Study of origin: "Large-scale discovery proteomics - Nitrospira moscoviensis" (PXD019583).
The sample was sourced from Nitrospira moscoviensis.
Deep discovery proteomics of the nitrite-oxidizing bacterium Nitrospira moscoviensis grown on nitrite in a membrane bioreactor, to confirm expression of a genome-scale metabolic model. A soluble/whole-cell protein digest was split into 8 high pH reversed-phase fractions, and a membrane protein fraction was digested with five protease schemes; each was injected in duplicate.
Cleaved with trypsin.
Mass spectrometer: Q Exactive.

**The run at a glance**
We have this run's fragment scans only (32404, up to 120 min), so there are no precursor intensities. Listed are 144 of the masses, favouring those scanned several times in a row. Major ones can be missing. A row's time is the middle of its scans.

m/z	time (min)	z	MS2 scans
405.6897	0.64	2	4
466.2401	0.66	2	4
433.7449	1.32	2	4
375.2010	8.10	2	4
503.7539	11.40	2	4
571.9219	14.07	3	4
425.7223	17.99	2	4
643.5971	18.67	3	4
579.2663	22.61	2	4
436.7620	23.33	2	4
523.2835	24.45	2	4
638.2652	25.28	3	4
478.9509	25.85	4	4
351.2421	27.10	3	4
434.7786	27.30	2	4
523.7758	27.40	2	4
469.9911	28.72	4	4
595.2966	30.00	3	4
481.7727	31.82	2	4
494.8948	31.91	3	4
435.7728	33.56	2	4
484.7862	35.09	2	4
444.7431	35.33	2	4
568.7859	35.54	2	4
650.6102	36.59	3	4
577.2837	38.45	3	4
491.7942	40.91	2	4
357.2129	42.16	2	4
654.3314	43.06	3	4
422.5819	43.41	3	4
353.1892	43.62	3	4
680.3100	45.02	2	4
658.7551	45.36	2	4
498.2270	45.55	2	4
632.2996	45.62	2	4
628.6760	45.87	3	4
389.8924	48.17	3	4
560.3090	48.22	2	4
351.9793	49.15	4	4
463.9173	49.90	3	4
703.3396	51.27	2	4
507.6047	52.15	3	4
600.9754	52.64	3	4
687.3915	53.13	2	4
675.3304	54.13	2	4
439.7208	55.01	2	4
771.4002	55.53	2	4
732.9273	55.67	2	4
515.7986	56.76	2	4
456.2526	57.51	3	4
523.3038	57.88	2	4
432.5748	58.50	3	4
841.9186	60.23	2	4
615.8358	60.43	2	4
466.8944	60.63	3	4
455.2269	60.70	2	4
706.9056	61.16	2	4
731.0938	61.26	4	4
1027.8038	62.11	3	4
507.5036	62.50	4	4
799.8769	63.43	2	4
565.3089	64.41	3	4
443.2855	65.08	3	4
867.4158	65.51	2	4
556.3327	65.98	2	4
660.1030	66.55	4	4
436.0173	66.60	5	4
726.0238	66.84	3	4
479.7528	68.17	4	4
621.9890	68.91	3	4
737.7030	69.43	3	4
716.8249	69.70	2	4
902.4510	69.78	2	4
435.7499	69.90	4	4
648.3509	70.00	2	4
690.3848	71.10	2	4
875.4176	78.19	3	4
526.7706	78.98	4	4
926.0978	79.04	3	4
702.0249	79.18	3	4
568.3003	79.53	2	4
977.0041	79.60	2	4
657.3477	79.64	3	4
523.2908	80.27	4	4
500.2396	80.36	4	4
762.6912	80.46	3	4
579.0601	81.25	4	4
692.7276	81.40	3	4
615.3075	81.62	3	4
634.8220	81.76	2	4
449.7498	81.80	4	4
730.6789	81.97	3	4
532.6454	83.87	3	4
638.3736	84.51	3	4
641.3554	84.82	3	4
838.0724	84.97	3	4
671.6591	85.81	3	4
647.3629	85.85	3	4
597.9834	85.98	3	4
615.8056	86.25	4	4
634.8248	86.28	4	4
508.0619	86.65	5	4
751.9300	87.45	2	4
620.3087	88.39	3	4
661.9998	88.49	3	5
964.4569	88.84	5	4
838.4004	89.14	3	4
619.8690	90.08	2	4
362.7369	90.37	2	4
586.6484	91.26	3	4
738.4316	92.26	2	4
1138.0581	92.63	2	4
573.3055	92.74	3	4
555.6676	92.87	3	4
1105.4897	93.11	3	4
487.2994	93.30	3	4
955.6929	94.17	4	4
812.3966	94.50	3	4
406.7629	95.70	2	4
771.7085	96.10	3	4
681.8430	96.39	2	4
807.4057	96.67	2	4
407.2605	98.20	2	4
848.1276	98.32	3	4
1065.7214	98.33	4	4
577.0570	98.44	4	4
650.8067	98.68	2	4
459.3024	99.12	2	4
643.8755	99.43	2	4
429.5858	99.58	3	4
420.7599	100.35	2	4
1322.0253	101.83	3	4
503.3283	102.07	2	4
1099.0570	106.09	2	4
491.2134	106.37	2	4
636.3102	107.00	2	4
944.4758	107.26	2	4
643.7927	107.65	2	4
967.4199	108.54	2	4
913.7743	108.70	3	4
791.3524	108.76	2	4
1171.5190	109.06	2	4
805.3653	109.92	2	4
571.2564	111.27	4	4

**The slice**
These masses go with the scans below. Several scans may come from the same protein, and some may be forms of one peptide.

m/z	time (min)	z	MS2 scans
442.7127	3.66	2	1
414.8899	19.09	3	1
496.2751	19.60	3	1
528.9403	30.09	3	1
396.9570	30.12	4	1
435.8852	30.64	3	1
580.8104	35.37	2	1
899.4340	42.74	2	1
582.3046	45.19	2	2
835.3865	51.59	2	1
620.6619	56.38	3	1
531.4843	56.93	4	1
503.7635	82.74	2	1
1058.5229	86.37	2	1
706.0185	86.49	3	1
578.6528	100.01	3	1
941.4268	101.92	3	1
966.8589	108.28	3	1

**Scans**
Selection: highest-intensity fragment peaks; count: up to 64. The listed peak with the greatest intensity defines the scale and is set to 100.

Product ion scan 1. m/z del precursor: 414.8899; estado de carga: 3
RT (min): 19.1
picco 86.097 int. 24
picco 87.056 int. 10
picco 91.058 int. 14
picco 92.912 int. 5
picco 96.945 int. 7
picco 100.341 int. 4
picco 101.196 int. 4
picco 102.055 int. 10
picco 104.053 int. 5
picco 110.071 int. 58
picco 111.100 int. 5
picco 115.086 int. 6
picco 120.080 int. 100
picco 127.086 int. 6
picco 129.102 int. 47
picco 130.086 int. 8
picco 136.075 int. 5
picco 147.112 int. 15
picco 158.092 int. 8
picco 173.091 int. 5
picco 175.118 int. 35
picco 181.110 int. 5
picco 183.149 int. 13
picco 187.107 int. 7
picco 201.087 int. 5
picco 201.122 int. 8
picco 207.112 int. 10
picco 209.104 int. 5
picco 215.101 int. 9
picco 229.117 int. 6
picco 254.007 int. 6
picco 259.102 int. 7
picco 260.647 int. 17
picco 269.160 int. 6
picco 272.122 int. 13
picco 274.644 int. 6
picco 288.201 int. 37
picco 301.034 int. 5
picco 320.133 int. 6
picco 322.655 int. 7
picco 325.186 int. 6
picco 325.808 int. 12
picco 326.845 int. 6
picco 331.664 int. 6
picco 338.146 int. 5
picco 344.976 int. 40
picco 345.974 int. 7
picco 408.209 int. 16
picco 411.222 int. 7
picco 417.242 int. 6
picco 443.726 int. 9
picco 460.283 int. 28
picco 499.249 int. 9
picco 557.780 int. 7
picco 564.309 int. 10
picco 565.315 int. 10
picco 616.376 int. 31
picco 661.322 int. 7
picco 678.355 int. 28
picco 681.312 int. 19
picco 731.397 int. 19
Sequence: KVEAHNFEIR
P(correct): 99%
Peak identities: {"86.097": "Imm-L/I", "87.056": "Imm-N", "102.055": "Imm-E", "110.071": "Imm-H", "120.080": "Imm-F", "158.092": "y1-NH3", "173.091": "internal EA-CO", "175.118": "y1", "201.087": "internal EA", "201.122": "internal VE-CO", "209.104": "internal AH", "229.117": "internal VE", "274.644": "b5-NH3²⁺", "288.201": "y2", "320.133": "internal EAH-H2O", "331.664": "b6-NH3²⁺", "338.146": "internal EAH", "408.209": "y6²⁺", "411.222": "b4-NH3", "417.242": "y3", "443.726": "y7²⁺", "499.249": "y8-H2O²⁺", "557.780": "y9²⁺", "564.309": "y4", "565.315": "b5", "661.322": "y5-NH3", "678.355": "y5"}
Probably mixed in: VDGVITAR/2 at m/z 415.74, with b2 215.101, b3 272.122, y4 460.283, y6 616.376, y7 731.397

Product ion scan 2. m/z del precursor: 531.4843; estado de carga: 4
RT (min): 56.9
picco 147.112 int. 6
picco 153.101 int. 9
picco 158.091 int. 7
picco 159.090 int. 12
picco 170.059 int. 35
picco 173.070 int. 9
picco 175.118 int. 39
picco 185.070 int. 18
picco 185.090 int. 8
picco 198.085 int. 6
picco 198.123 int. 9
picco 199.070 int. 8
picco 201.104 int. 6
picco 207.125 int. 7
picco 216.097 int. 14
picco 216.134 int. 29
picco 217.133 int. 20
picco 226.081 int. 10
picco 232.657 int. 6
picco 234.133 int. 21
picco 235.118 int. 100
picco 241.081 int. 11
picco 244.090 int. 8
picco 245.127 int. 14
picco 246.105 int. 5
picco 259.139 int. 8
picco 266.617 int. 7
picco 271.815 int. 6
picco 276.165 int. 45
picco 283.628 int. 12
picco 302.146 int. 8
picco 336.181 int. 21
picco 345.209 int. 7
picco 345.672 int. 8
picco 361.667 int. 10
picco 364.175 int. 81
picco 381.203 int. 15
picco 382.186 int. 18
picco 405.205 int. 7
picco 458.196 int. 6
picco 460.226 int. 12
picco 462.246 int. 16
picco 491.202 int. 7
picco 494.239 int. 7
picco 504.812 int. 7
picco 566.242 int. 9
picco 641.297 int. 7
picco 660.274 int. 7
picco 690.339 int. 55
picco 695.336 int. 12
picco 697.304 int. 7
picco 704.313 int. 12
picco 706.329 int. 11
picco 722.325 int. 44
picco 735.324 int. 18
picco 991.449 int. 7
Sequence: no reliable match

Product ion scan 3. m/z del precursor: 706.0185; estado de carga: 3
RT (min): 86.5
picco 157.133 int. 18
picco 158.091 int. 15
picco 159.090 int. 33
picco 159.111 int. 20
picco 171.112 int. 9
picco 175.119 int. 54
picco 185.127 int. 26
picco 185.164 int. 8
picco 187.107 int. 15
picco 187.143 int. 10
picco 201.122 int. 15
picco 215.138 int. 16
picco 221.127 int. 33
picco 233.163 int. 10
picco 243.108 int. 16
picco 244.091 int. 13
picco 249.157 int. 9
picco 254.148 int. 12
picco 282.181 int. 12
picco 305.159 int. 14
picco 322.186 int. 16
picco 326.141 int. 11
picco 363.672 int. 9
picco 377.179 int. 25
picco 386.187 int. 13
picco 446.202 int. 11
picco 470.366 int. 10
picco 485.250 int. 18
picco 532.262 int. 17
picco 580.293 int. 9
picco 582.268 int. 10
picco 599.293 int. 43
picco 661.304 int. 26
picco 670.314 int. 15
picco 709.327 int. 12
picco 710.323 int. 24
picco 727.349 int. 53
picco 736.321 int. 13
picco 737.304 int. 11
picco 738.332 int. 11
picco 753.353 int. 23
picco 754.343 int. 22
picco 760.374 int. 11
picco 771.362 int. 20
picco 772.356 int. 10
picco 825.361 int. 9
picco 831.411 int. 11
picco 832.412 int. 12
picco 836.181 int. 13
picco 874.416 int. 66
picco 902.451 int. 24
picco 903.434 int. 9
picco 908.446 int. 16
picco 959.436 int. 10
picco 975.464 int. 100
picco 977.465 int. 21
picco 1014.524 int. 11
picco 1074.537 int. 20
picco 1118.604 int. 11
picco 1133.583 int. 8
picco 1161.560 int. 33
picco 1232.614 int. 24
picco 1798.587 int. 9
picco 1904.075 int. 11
Sequence: IANENQTLASVTFQNYFR
P(correct): 99%
Peak identities: {"157.133": "a2", "158.091": "y1-NH3", "159.111": "internal SV-CO", "175.119": "y1", "185.127": "b2", "187.107": "internal SV", "187.143": "internal TL-CO", "201.122": "internal VT", "215.138": "internal TL", "243.108": "internal NQ", "244.091": "internal NE", "305.159": "y2-NH3", "322.186": "y2", "377.179": "internal TFQ", "485.250": "y3", "582.268": "y4-NH3", "599.293": "y4", "670.314": "b6", "710.323": "y5-NH3", "727.349": "y5", "753.353": "b7-H2O", "754.343": "b7-NH3", "771.362": "b7", "874.416": "y6", "975.464": "y7", "1074.537": "y8", "1161.560": "y9", "1232.614": "y10"}

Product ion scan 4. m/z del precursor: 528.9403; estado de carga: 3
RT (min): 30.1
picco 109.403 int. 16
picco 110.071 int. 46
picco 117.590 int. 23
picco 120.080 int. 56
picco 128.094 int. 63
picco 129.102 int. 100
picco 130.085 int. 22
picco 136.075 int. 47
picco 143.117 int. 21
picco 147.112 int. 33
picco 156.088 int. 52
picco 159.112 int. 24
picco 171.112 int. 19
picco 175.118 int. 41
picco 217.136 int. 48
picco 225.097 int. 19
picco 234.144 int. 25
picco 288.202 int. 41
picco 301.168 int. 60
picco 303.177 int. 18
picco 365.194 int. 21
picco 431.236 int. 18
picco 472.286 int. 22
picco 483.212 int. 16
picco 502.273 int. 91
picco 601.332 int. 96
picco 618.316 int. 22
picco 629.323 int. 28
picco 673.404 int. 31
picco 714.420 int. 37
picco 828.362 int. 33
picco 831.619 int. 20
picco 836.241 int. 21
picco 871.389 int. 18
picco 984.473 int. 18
Sequence: FHEKEAEIVAQAGR
P(correct): 90%
Peak identities: {"110.071": "Imm-H", "120.080": "Imm-F", "175.118": "y1", "303.177": "y3", "431.236": "y4", "502.273": "y5", "601.332": "y6", "714.420": "y7", "871.389": "b7", "984.473": "b8"}

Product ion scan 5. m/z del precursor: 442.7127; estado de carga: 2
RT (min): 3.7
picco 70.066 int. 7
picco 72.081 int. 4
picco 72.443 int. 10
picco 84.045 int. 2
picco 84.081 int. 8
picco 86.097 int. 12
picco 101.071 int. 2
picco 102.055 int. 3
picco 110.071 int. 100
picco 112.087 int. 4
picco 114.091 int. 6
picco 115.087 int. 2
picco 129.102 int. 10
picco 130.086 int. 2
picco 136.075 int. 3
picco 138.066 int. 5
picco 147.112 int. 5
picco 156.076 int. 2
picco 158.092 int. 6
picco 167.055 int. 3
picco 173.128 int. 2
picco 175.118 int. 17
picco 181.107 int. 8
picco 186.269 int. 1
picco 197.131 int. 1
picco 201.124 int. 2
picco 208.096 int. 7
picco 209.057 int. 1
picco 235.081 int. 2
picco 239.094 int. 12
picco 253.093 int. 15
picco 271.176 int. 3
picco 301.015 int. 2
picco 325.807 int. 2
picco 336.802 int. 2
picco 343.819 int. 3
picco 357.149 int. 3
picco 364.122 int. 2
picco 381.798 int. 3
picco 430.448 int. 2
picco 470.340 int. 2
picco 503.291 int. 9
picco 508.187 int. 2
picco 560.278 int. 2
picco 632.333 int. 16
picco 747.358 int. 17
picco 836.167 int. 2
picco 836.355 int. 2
Sequence: HDEGASLR
P(correct): 99%
Peak identities: {"84.045": "Imm-E-H2O", "86.097": "Imm-L/I", "102.055": "Imm-E", "110.071": "Imm-H", "112.087": "Imm-R-NH3", "158.092": "y1-NH3", "173.128": "internal SL-CO", "175.118": "y1", "201.124": "internal SL", "235.081": "b2-H2O", "253.093": "b2", "271.176": "y2-NH3", "364.122": "b3-H2O", "503.291": "y5", "632.333": "y6", "747.358": "y7"}

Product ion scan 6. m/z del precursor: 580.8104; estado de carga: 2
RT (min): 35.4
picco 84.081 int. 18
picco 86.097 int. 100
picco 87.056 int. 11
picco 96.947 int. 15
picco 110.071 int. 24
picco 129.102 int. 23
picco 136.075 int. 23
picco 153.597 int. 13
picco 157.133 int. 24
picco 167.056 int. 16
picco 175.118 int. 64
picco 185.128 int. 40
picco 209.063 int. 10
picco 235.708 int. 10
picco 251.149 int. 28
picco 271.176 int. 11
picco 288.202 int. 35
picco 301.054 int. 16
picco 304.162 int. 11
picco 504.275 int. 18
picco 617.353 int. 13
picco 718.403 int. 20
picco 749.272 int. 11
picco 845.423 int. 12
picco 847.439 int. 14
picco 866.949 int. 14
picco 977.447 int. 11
Sequence: LAEETITVER
P(correct): 99%
Peak identities: {"86.097": "Imm-L/I", "157.133": "a2", "175.118": "y1", "185.128": "b2", "304.162": "y2", "504.275": "y4", "617.353": "y5", "718.403": "y6", "847.439": "y7"}

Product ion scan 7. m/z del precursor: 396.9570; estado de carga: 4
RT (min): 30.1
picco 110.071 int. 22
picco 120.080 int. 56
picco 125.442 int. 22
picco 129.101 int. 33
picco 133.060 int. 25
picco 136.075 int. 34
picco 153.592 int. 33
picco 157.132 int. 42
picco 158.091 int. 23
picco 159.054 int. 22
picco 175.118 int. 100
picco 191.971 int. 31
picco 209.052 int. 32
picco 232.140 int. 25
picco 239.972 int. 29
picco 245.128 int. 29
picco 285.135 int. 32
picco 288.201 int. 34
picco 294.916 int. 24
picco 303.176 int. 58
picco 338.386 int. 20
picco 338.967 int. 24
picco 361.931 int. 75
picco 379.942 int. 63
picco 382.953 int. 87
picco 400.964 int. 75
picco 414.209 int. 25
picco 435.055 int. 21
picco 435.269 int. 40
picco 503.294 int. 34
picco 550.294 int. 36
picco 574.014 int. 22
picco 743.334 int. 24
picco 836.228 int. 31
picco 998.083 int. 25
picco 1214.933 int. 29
Sequence: FHEKEAEIVAQAGR
P(correct): 90%
Peak identities: {"110.071": "Imm-H", "120.080": "Imm-F", "158.091": "y1-NH3", "175.118": "y1", "232.140": "y2", "285.135": "b2", "303.176": "y3", "414.209": "y4-NH3"}

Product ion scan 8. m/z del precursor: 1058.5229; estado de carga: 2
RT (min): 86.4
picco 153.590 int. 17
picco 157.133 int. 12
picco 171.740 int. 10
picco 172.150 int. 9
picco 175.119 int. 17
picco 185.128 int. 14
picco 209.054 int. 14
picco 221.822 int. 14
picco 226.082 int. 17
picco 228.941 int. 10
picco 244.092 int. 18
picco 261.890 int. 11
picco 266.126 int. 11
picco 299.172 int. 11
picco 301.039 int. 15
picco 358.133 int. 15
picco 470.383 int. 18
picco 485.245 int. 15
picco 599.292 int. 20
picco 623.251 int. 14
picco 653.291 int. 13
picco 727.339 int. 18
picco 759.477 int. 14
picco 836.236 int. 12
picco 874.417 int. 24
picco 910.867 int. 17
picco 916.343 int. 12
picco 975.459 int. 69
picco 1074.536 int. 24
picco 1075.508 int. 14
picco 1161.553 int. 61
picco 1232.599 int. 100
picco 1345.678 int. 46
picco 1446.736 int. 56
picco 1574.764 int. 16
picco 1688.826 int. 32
Same neutral mass as scan 3, at another charge and at about the same time. Shared peaks include that scan's y3, y4, y5, y6, y7, y8, y9 and y10.
Sequence: IANENQTLASVTFQNYFR
P(correct): 99%
Peak identities: {"157.133": "a2", "175.119": "y1", "185.128": "b2", "226.082": "internal NE-H2O", "244.092": "internal NE", "299.172": "b3", "358.133": "internal NEN", "485.245": "y3", "599.292": "y4", "653.291": "b6-NH3", "727.339": "y5", "874.417": "y6", "975.459": "y7", "1074.536": "y8", "1161.553": "y9", "1232.599": "y10", "1345.678": "y11", "1446.736": "y12", "1688.826": "y14"}

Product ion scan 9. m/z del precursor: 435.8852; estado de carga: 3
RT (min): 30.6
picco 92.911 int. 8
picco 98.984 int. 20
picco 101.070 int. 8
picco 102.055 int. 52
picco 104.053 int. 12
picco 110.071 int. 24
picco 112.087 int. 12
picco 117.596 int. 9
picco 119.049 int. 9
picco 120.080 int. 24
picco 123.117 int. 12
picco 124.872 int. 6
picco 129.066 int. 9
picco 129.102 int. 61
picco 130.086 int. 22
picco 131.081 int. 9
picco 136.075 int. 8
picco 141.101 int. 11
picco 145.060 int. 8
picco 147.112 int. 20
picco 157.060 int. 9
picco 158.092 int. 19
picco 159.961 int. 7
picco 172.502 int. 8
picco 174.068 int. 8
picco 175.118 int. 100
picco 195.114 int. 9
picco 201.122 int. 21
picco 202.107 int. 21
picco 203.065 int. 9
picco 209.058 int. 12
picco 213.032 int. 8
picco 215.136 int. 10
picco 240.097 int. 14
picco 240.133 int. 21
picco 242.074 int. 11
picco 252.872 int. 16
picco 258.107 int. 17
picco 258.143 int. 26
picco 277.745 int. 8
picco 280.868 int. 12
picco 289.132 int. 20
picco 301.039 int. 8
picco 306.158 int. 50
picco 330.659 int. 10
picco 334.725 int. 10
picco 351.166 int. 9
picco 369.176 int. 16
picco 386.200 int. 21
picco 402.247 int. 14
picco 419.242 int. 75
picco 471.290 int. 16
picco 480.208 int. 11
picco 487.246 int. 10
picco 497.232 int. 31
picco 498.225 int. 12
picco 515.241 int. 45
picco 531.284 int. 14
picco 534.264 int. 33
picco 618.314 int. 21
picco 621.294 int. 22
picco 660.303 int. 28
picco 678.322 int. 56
Sequence: KEQELGSDLMR
P(correct): 99%
Peak identities: {"101.070": "Imm-Q", "102.055": "Imm-E", "104.053": "Imm-M", "112.087": "Imm-R-NH3", "145.060": "internal GS", "158.092": "y1-NH3", "175.118": "y1", "203.065": "internal SD", "240.097": "internal EQ-H2O", "240.133": "b2-H2O", "258.107": "internal EQ", "258.143": "b2", "289.132": "y2-NH3", "306.158": "y2", "330.659": "y6-H2O²⁺", "369.176": "b3-NH3", "386.200": "b3", "419.242": "y3", "487.246": "a4", "497.232": "b4-H2O", "498.225": "b4-NH3", "515.241": "b4", "534.264": "y4", "621.294": "y5", "660.303": "y6-H2O", "678.322": "y6"}

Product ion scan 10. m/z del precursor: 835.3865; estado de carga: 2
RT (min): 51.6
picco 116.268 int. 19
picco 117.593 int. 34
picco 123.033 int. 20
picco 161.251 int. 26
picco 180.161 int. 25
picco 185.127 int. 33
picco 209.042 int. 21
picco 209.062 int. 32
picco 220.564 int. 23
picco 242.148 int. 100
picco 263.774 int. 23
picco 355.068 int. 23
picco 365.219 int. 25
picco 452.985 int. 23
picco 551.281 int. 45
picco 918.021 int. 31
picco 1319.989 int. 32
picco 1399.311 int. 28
Sequence: LAGMTGTADTEAGEFAK
P(correct): 90%
Peak identities: {"185.127": "b2", "242.148": "b3", "365.219": "y3", "551.281": "y5"}

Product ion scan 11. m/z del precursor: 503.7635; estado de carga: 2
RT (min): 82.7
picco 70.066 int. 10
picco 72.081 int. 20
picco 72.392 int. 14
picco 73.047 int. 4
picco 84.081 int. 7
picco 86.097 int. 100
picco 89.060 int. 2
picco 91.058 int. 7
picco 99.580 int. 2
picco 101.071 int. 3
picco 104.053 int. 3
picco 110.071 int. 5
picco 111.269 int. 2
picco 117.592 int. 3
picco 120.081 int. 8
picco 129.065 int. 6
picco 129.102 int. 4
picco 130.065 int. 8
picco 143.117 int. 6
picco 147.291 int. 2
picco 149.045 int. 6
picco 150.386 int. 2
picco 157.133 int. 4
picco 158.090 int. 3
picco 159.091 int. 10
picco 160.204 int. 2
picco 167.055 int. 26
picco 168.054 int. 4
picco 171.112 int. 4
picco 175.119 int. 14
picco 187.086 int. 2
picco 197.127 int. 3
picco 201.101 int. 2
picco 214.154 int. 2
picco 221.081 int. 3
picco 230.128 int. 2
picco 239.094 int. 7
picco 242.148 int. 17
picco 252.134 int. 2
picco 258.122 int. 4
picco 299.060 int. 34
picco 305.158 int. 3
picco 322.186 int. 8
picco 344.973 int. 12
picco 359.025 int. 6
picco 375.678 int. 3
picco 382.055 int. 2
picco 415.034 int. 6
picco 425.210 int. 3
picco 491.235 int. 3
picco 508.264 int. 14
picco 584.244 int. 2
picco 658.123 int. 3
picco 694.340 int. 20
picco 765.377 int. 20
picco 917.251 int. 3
Sequence: AGLAWWFR
P(correct): 99%
Peak identities: {"86.097": "Imm-L/I", "101.071": "a2", "120.081": "Imm-F", "129.065": "b2", "143.117": "internal GL-CO", "158.090": "y1-NH3", "159.091": "Imm-W", "171.112": "internal GL", "175.119": "y1", "214.154": "a3", "230.128": "internal AW-CO", "242.148": "b3", "258.122": "internal AW", "305.158": "y2-NH3", "322.186": "y2", "491.235": "y3-NH3", "508.264": "y3", "694.340": "y4", "765.377": "y5"}

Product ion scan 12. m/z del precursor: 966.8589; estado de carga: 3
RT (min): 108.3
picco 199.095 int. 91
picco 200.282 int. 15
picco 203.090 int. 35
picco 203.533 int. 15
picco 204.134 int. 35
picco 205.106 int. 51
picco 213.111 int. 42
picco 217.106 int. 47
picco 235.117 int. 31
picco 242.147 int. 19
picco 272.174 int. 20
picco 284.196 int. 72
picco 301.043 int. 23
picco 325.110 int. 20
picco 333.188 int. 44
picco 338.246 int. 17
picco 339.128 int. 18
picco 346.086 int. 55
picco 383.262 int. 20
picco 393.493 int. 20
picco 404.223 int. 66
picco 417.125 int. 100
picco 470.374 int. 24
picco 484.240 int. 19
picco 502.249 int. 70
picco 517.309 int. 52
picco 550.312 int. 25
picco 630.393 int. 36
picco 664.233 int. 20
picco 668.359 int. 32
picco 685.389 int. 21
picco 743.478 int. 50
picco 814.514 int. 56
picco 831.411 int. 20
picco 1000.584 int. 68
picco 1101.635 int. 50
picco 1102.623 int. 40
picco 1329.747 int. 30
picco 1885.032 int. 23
Sequence: GIIVSNTPDVLTDATADLTWALLLASAR selected as M+1
P(correct): 90%
Peak identities: {"284.196": "b3", "333.188": "y3", "383.262": "b4", "404.223": "y4", "517.309": "y5", "630.393": "y6", "668.359": "b7-NH3", "685.389": "b7", "743.478": "y7", "814.514": "y8", "1000.584": "y9", "1101.635": "y10", "1329.747": "y12"}

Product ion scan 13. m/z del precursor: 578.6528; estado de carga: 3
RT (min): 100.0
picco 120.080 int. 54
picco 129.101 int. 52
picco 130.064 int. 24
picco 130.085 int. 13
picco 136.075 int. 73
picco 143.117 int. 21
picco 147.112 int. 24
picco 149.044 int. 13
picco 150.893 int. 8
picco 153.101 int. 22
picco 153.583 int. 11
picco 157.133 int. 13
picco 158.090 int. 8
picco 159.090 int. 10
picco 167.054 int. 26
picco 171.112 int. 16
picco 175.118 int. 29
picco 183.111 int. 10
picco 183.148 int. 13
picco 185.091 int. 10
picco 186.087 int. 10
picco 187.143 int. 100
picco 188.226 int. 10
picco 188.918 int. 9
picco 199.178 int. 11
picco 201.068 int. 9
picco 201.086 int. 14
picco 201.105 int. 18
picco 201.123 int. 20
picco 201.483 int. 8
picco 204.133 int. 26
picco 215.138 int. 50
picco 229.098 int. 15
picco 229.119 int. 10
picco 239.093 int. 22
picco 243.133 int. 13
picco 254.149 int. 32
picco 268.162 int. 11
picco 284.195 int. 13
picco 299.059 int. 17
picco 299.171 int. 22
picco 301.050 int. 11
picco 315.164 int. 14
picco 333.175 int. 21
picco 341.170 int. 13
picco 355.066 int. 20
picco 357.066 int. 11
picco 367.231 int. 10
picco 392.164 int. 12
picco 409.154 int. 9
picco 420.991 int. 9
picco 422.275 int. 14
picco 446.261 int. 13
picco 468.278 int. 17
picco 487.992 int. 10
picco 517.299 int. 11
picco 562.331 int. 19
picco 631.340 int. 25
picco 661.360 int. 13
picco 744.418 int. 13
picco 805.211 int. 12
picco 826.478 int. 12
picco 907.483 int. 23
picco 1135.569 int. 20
Sequence: TLVATLPMYLNALEGK
P(correct): 99%
Peak identities: {"129.101": "y1-H2O", "130.085": "y1-NH3", "136.075": "Imm-Y", "147.112": "y1", "187.143": "a2", "204.133": "y2", "215.138": "b2", "284.195": "internal LVA", "299.171": "internal LNA", "315.164": "y3-H2O", "333.175": "y3", "367.231": "b4-H2O", "392.164": "internal PMY", "446.261": "y4", "468.278": "b5-H2O", "517.299": "y5", "631.340": "y6", "744.418": "y7", "907.483": "y8", "1135.569": "y10"}

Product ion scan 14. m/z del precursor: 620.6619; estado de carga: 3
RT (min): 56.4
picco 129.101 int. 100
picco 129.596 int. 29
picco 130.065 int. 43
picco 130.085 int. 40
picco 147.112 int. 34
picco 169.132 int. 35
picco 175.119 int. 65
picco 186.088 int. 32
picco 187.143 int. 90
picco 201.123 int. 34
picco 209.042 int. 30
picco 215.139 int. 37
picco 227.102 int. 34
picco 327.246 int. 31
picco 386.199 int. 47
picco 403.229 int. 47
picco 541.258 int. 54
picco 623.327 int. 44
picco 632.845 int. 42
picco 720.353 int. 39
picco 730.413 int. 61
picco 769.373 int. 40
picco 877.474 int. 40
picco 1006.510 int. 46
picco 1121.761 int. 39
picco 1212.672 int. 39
Sequence: TLKEGEPVEFDIVQGAK
P(correct): 90%
Peak identities: {"129.101": "y1-H2O", "130.085": "y1-NH3", "147.112": "y1", "186.088": "internal QG", "187.143": "a2", "201.123": "y2-NH3", "215.139": "b2", "227.102": "internal EP", "386.199": "y4-NH3", "403.229": "y4", "730.413": "y7", "877.474": "y8", "1006.510": "y9"}

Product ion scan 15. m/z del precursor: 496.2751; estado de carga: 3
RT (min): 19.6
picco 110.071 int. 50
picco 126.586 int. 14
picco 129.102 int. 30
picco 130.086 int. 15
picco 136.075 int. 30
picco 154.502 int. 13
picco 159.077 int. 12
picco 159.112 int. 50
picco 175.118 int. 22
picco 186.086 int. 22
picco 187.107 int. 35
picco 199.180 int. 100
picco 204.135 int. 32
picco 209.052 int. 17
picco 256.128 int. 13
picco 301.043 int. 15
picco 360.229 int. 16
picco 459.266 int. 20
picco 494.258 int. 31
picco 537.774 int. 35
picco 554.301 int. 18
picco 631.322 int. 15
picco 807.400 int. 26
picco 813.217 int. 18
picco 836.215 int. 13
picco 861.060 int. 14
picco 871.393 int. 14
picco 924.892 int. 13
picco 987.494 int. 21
Sequence: LLSVSPAHQGHGVGK
P(correct): 90%
Peak identities: {"110.071": "Imm-H", "129.102": "y1-H2O", "130.086": "y1-NH3", "186.086": "internal QG", "187.107": "y2-NH3", "199.180": "a2", "204.135": "y2", "256.128": "internal SPA", "360.229": "y4", "494.258": "y10²⁺", "537.774": "y11²⁺", "554.301": "y6", "987.494": "y10"}

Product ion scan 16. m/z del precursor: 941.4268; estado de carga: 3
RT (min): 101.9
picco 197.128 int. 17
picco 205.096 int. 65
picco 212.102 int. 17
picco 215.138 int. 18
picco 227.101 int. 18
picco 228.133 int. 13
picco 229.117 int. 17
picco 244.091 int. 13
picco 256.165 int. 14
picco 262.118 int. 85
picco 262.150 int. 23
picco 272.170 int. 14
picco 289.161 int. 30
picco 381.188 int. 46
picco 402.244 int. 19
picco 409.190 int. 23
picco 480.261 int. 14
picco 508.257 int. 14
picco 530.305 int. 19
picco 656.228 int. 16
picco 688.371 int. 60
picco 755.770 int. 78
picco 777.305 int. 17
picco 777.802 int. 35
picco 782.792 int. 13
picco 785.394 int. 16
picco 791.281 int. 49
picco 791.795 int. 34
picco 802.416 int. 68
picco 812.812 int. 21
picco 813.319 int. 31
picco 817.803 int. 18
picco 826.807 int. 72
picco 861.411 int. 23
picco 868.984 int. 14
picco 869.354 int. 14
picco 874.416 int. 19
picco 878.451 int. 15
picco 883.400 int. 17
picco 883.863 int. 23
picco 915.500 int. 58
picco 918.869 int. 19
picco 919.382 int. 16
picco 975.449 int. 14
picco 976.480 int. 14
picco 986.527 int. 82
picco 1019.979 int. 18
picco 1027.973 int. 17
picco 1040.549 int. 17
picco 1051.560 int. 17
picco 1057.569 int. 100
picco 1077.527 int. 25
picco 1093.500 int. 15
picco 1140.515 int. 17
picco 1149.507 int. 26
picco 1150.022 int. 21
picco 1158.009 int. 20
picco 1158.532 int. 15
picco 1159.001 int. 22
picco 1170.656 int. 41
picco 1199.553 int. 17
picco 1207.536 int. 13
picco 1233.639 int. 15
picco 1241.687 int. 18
Sequence: not identified

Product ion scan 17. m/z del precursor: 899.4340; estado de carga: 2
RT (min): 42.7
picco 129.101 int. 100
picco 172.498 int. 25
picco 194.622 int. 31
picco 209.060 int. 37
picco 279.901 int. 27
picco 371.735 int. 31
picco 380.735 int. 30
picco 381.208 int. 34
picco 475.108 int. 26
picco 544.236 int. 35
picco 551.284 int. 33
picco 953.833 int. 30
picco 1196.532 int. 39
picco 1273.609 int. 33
Sequence: KLAGMTGTADTEAGEFAK
P(correct): 60%
Alternatives: another sequence or form 40%
Peak identities: {"129.101": "y1-H2O", "551.284": "y5", "1196.532": "y12"}

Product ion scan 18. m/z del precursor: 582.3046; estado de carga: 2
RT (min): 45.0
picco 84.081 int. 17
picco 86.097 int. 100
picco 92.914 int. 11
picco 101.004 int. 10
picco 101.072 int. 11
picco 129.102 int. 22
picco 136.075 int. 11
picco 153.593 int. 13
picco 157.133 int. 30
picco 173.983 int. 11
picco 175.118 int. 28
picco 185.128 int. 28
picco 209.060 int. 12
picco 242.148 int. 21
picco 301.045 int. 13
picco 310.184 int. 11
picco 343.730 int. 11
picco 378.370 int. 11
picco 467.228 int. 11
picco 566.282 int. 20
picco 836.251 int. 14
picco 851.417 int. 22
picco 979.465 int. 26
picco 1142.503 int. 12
Sequence: LAGAGLDVYER
P(correct): 99%
Peak identities: {"86.097": "Imm-L/I", "136.075": "Imm-Y", "157.133": "a2", "175.118": "y1", "185.128": "b2", "242.148": "b3", "467.228": "y3", "566.282": "y4", "851.417": "y7", "979.465": "y9"}

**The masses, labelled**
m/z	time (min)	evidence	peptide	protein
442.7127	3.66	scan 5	HDEGASLR	secA
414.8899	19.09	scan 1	KVEAHNFEIR	secA
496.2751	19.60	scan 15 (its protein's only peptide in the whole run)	LLSVSPAHQGHGVGK	Putative acetyltransferase (A0A0K2GAI3) (rests on one peptide)
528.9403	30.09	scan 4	FHEKEAEIVAQAGR	secA
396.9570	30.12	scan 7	FHEKEAEIVAQAGR	secA
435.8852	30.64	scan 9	KEQELGSDLMR	secA
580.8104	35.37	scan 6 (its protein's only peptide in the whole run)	LAEETITVER	Aminopyrimidine aminohydrolase (A0A0K2GAA8) (rests on one peptide)
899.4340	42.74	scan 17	KLAGMTGTADTEAGEFAK (uncertain)	secA, if the peptide is right
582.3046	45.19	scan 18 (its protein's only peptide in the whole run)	LAGAGLDVYER	tiaE (rests on one peptide)
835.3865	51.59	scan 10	LAGMTGTADTEAGEFAK	secA
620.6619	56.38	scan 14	TLKEGEPVEFDIVQGAK	cspE
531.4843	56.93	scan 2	unassigned	-
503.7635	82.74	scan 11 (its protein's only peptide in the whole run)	AGLAWWFR	Putative Micrococcal nuclease-like nuclease (A0A0K2GCN5) (rests on one peptide)
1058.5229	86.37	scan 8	IANENQTLASVTFQNYFR	secA
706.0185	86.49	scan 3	IANENQTLASVTFQNYFR	secA
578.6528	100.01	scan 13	TLVATLPMYLNALEGK	secA
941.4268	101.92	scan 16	unassigned	-
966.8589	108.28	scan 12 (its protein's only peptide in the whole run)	GIIVSNTPDVLTDATADLTWALLLASAR selected as M+1	tiaE (rests on one peptide)

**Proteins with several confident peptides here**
- Scans 1, 3, 4, 5, 7, 8, 9, 10 and 13: 7 peptides of Protein translocase subunit SecA (secA, A0A0K2G7Q5). These scans cover residues 109-124, 366-383, 388-404, 484-497, 642-651, 732-739 and 761-771 of its 907 residues. Scan 17 may belong here too.
- Scans 12 and 18: 2 peptides of 2-oxo-carboxylic acid reductase (Glyoxalate reductase) (2-ketoaldonate reductase) (tiaE, A0A0K2GCF5). These scans cover residues 91-118 and 254-264 of its 317 residues.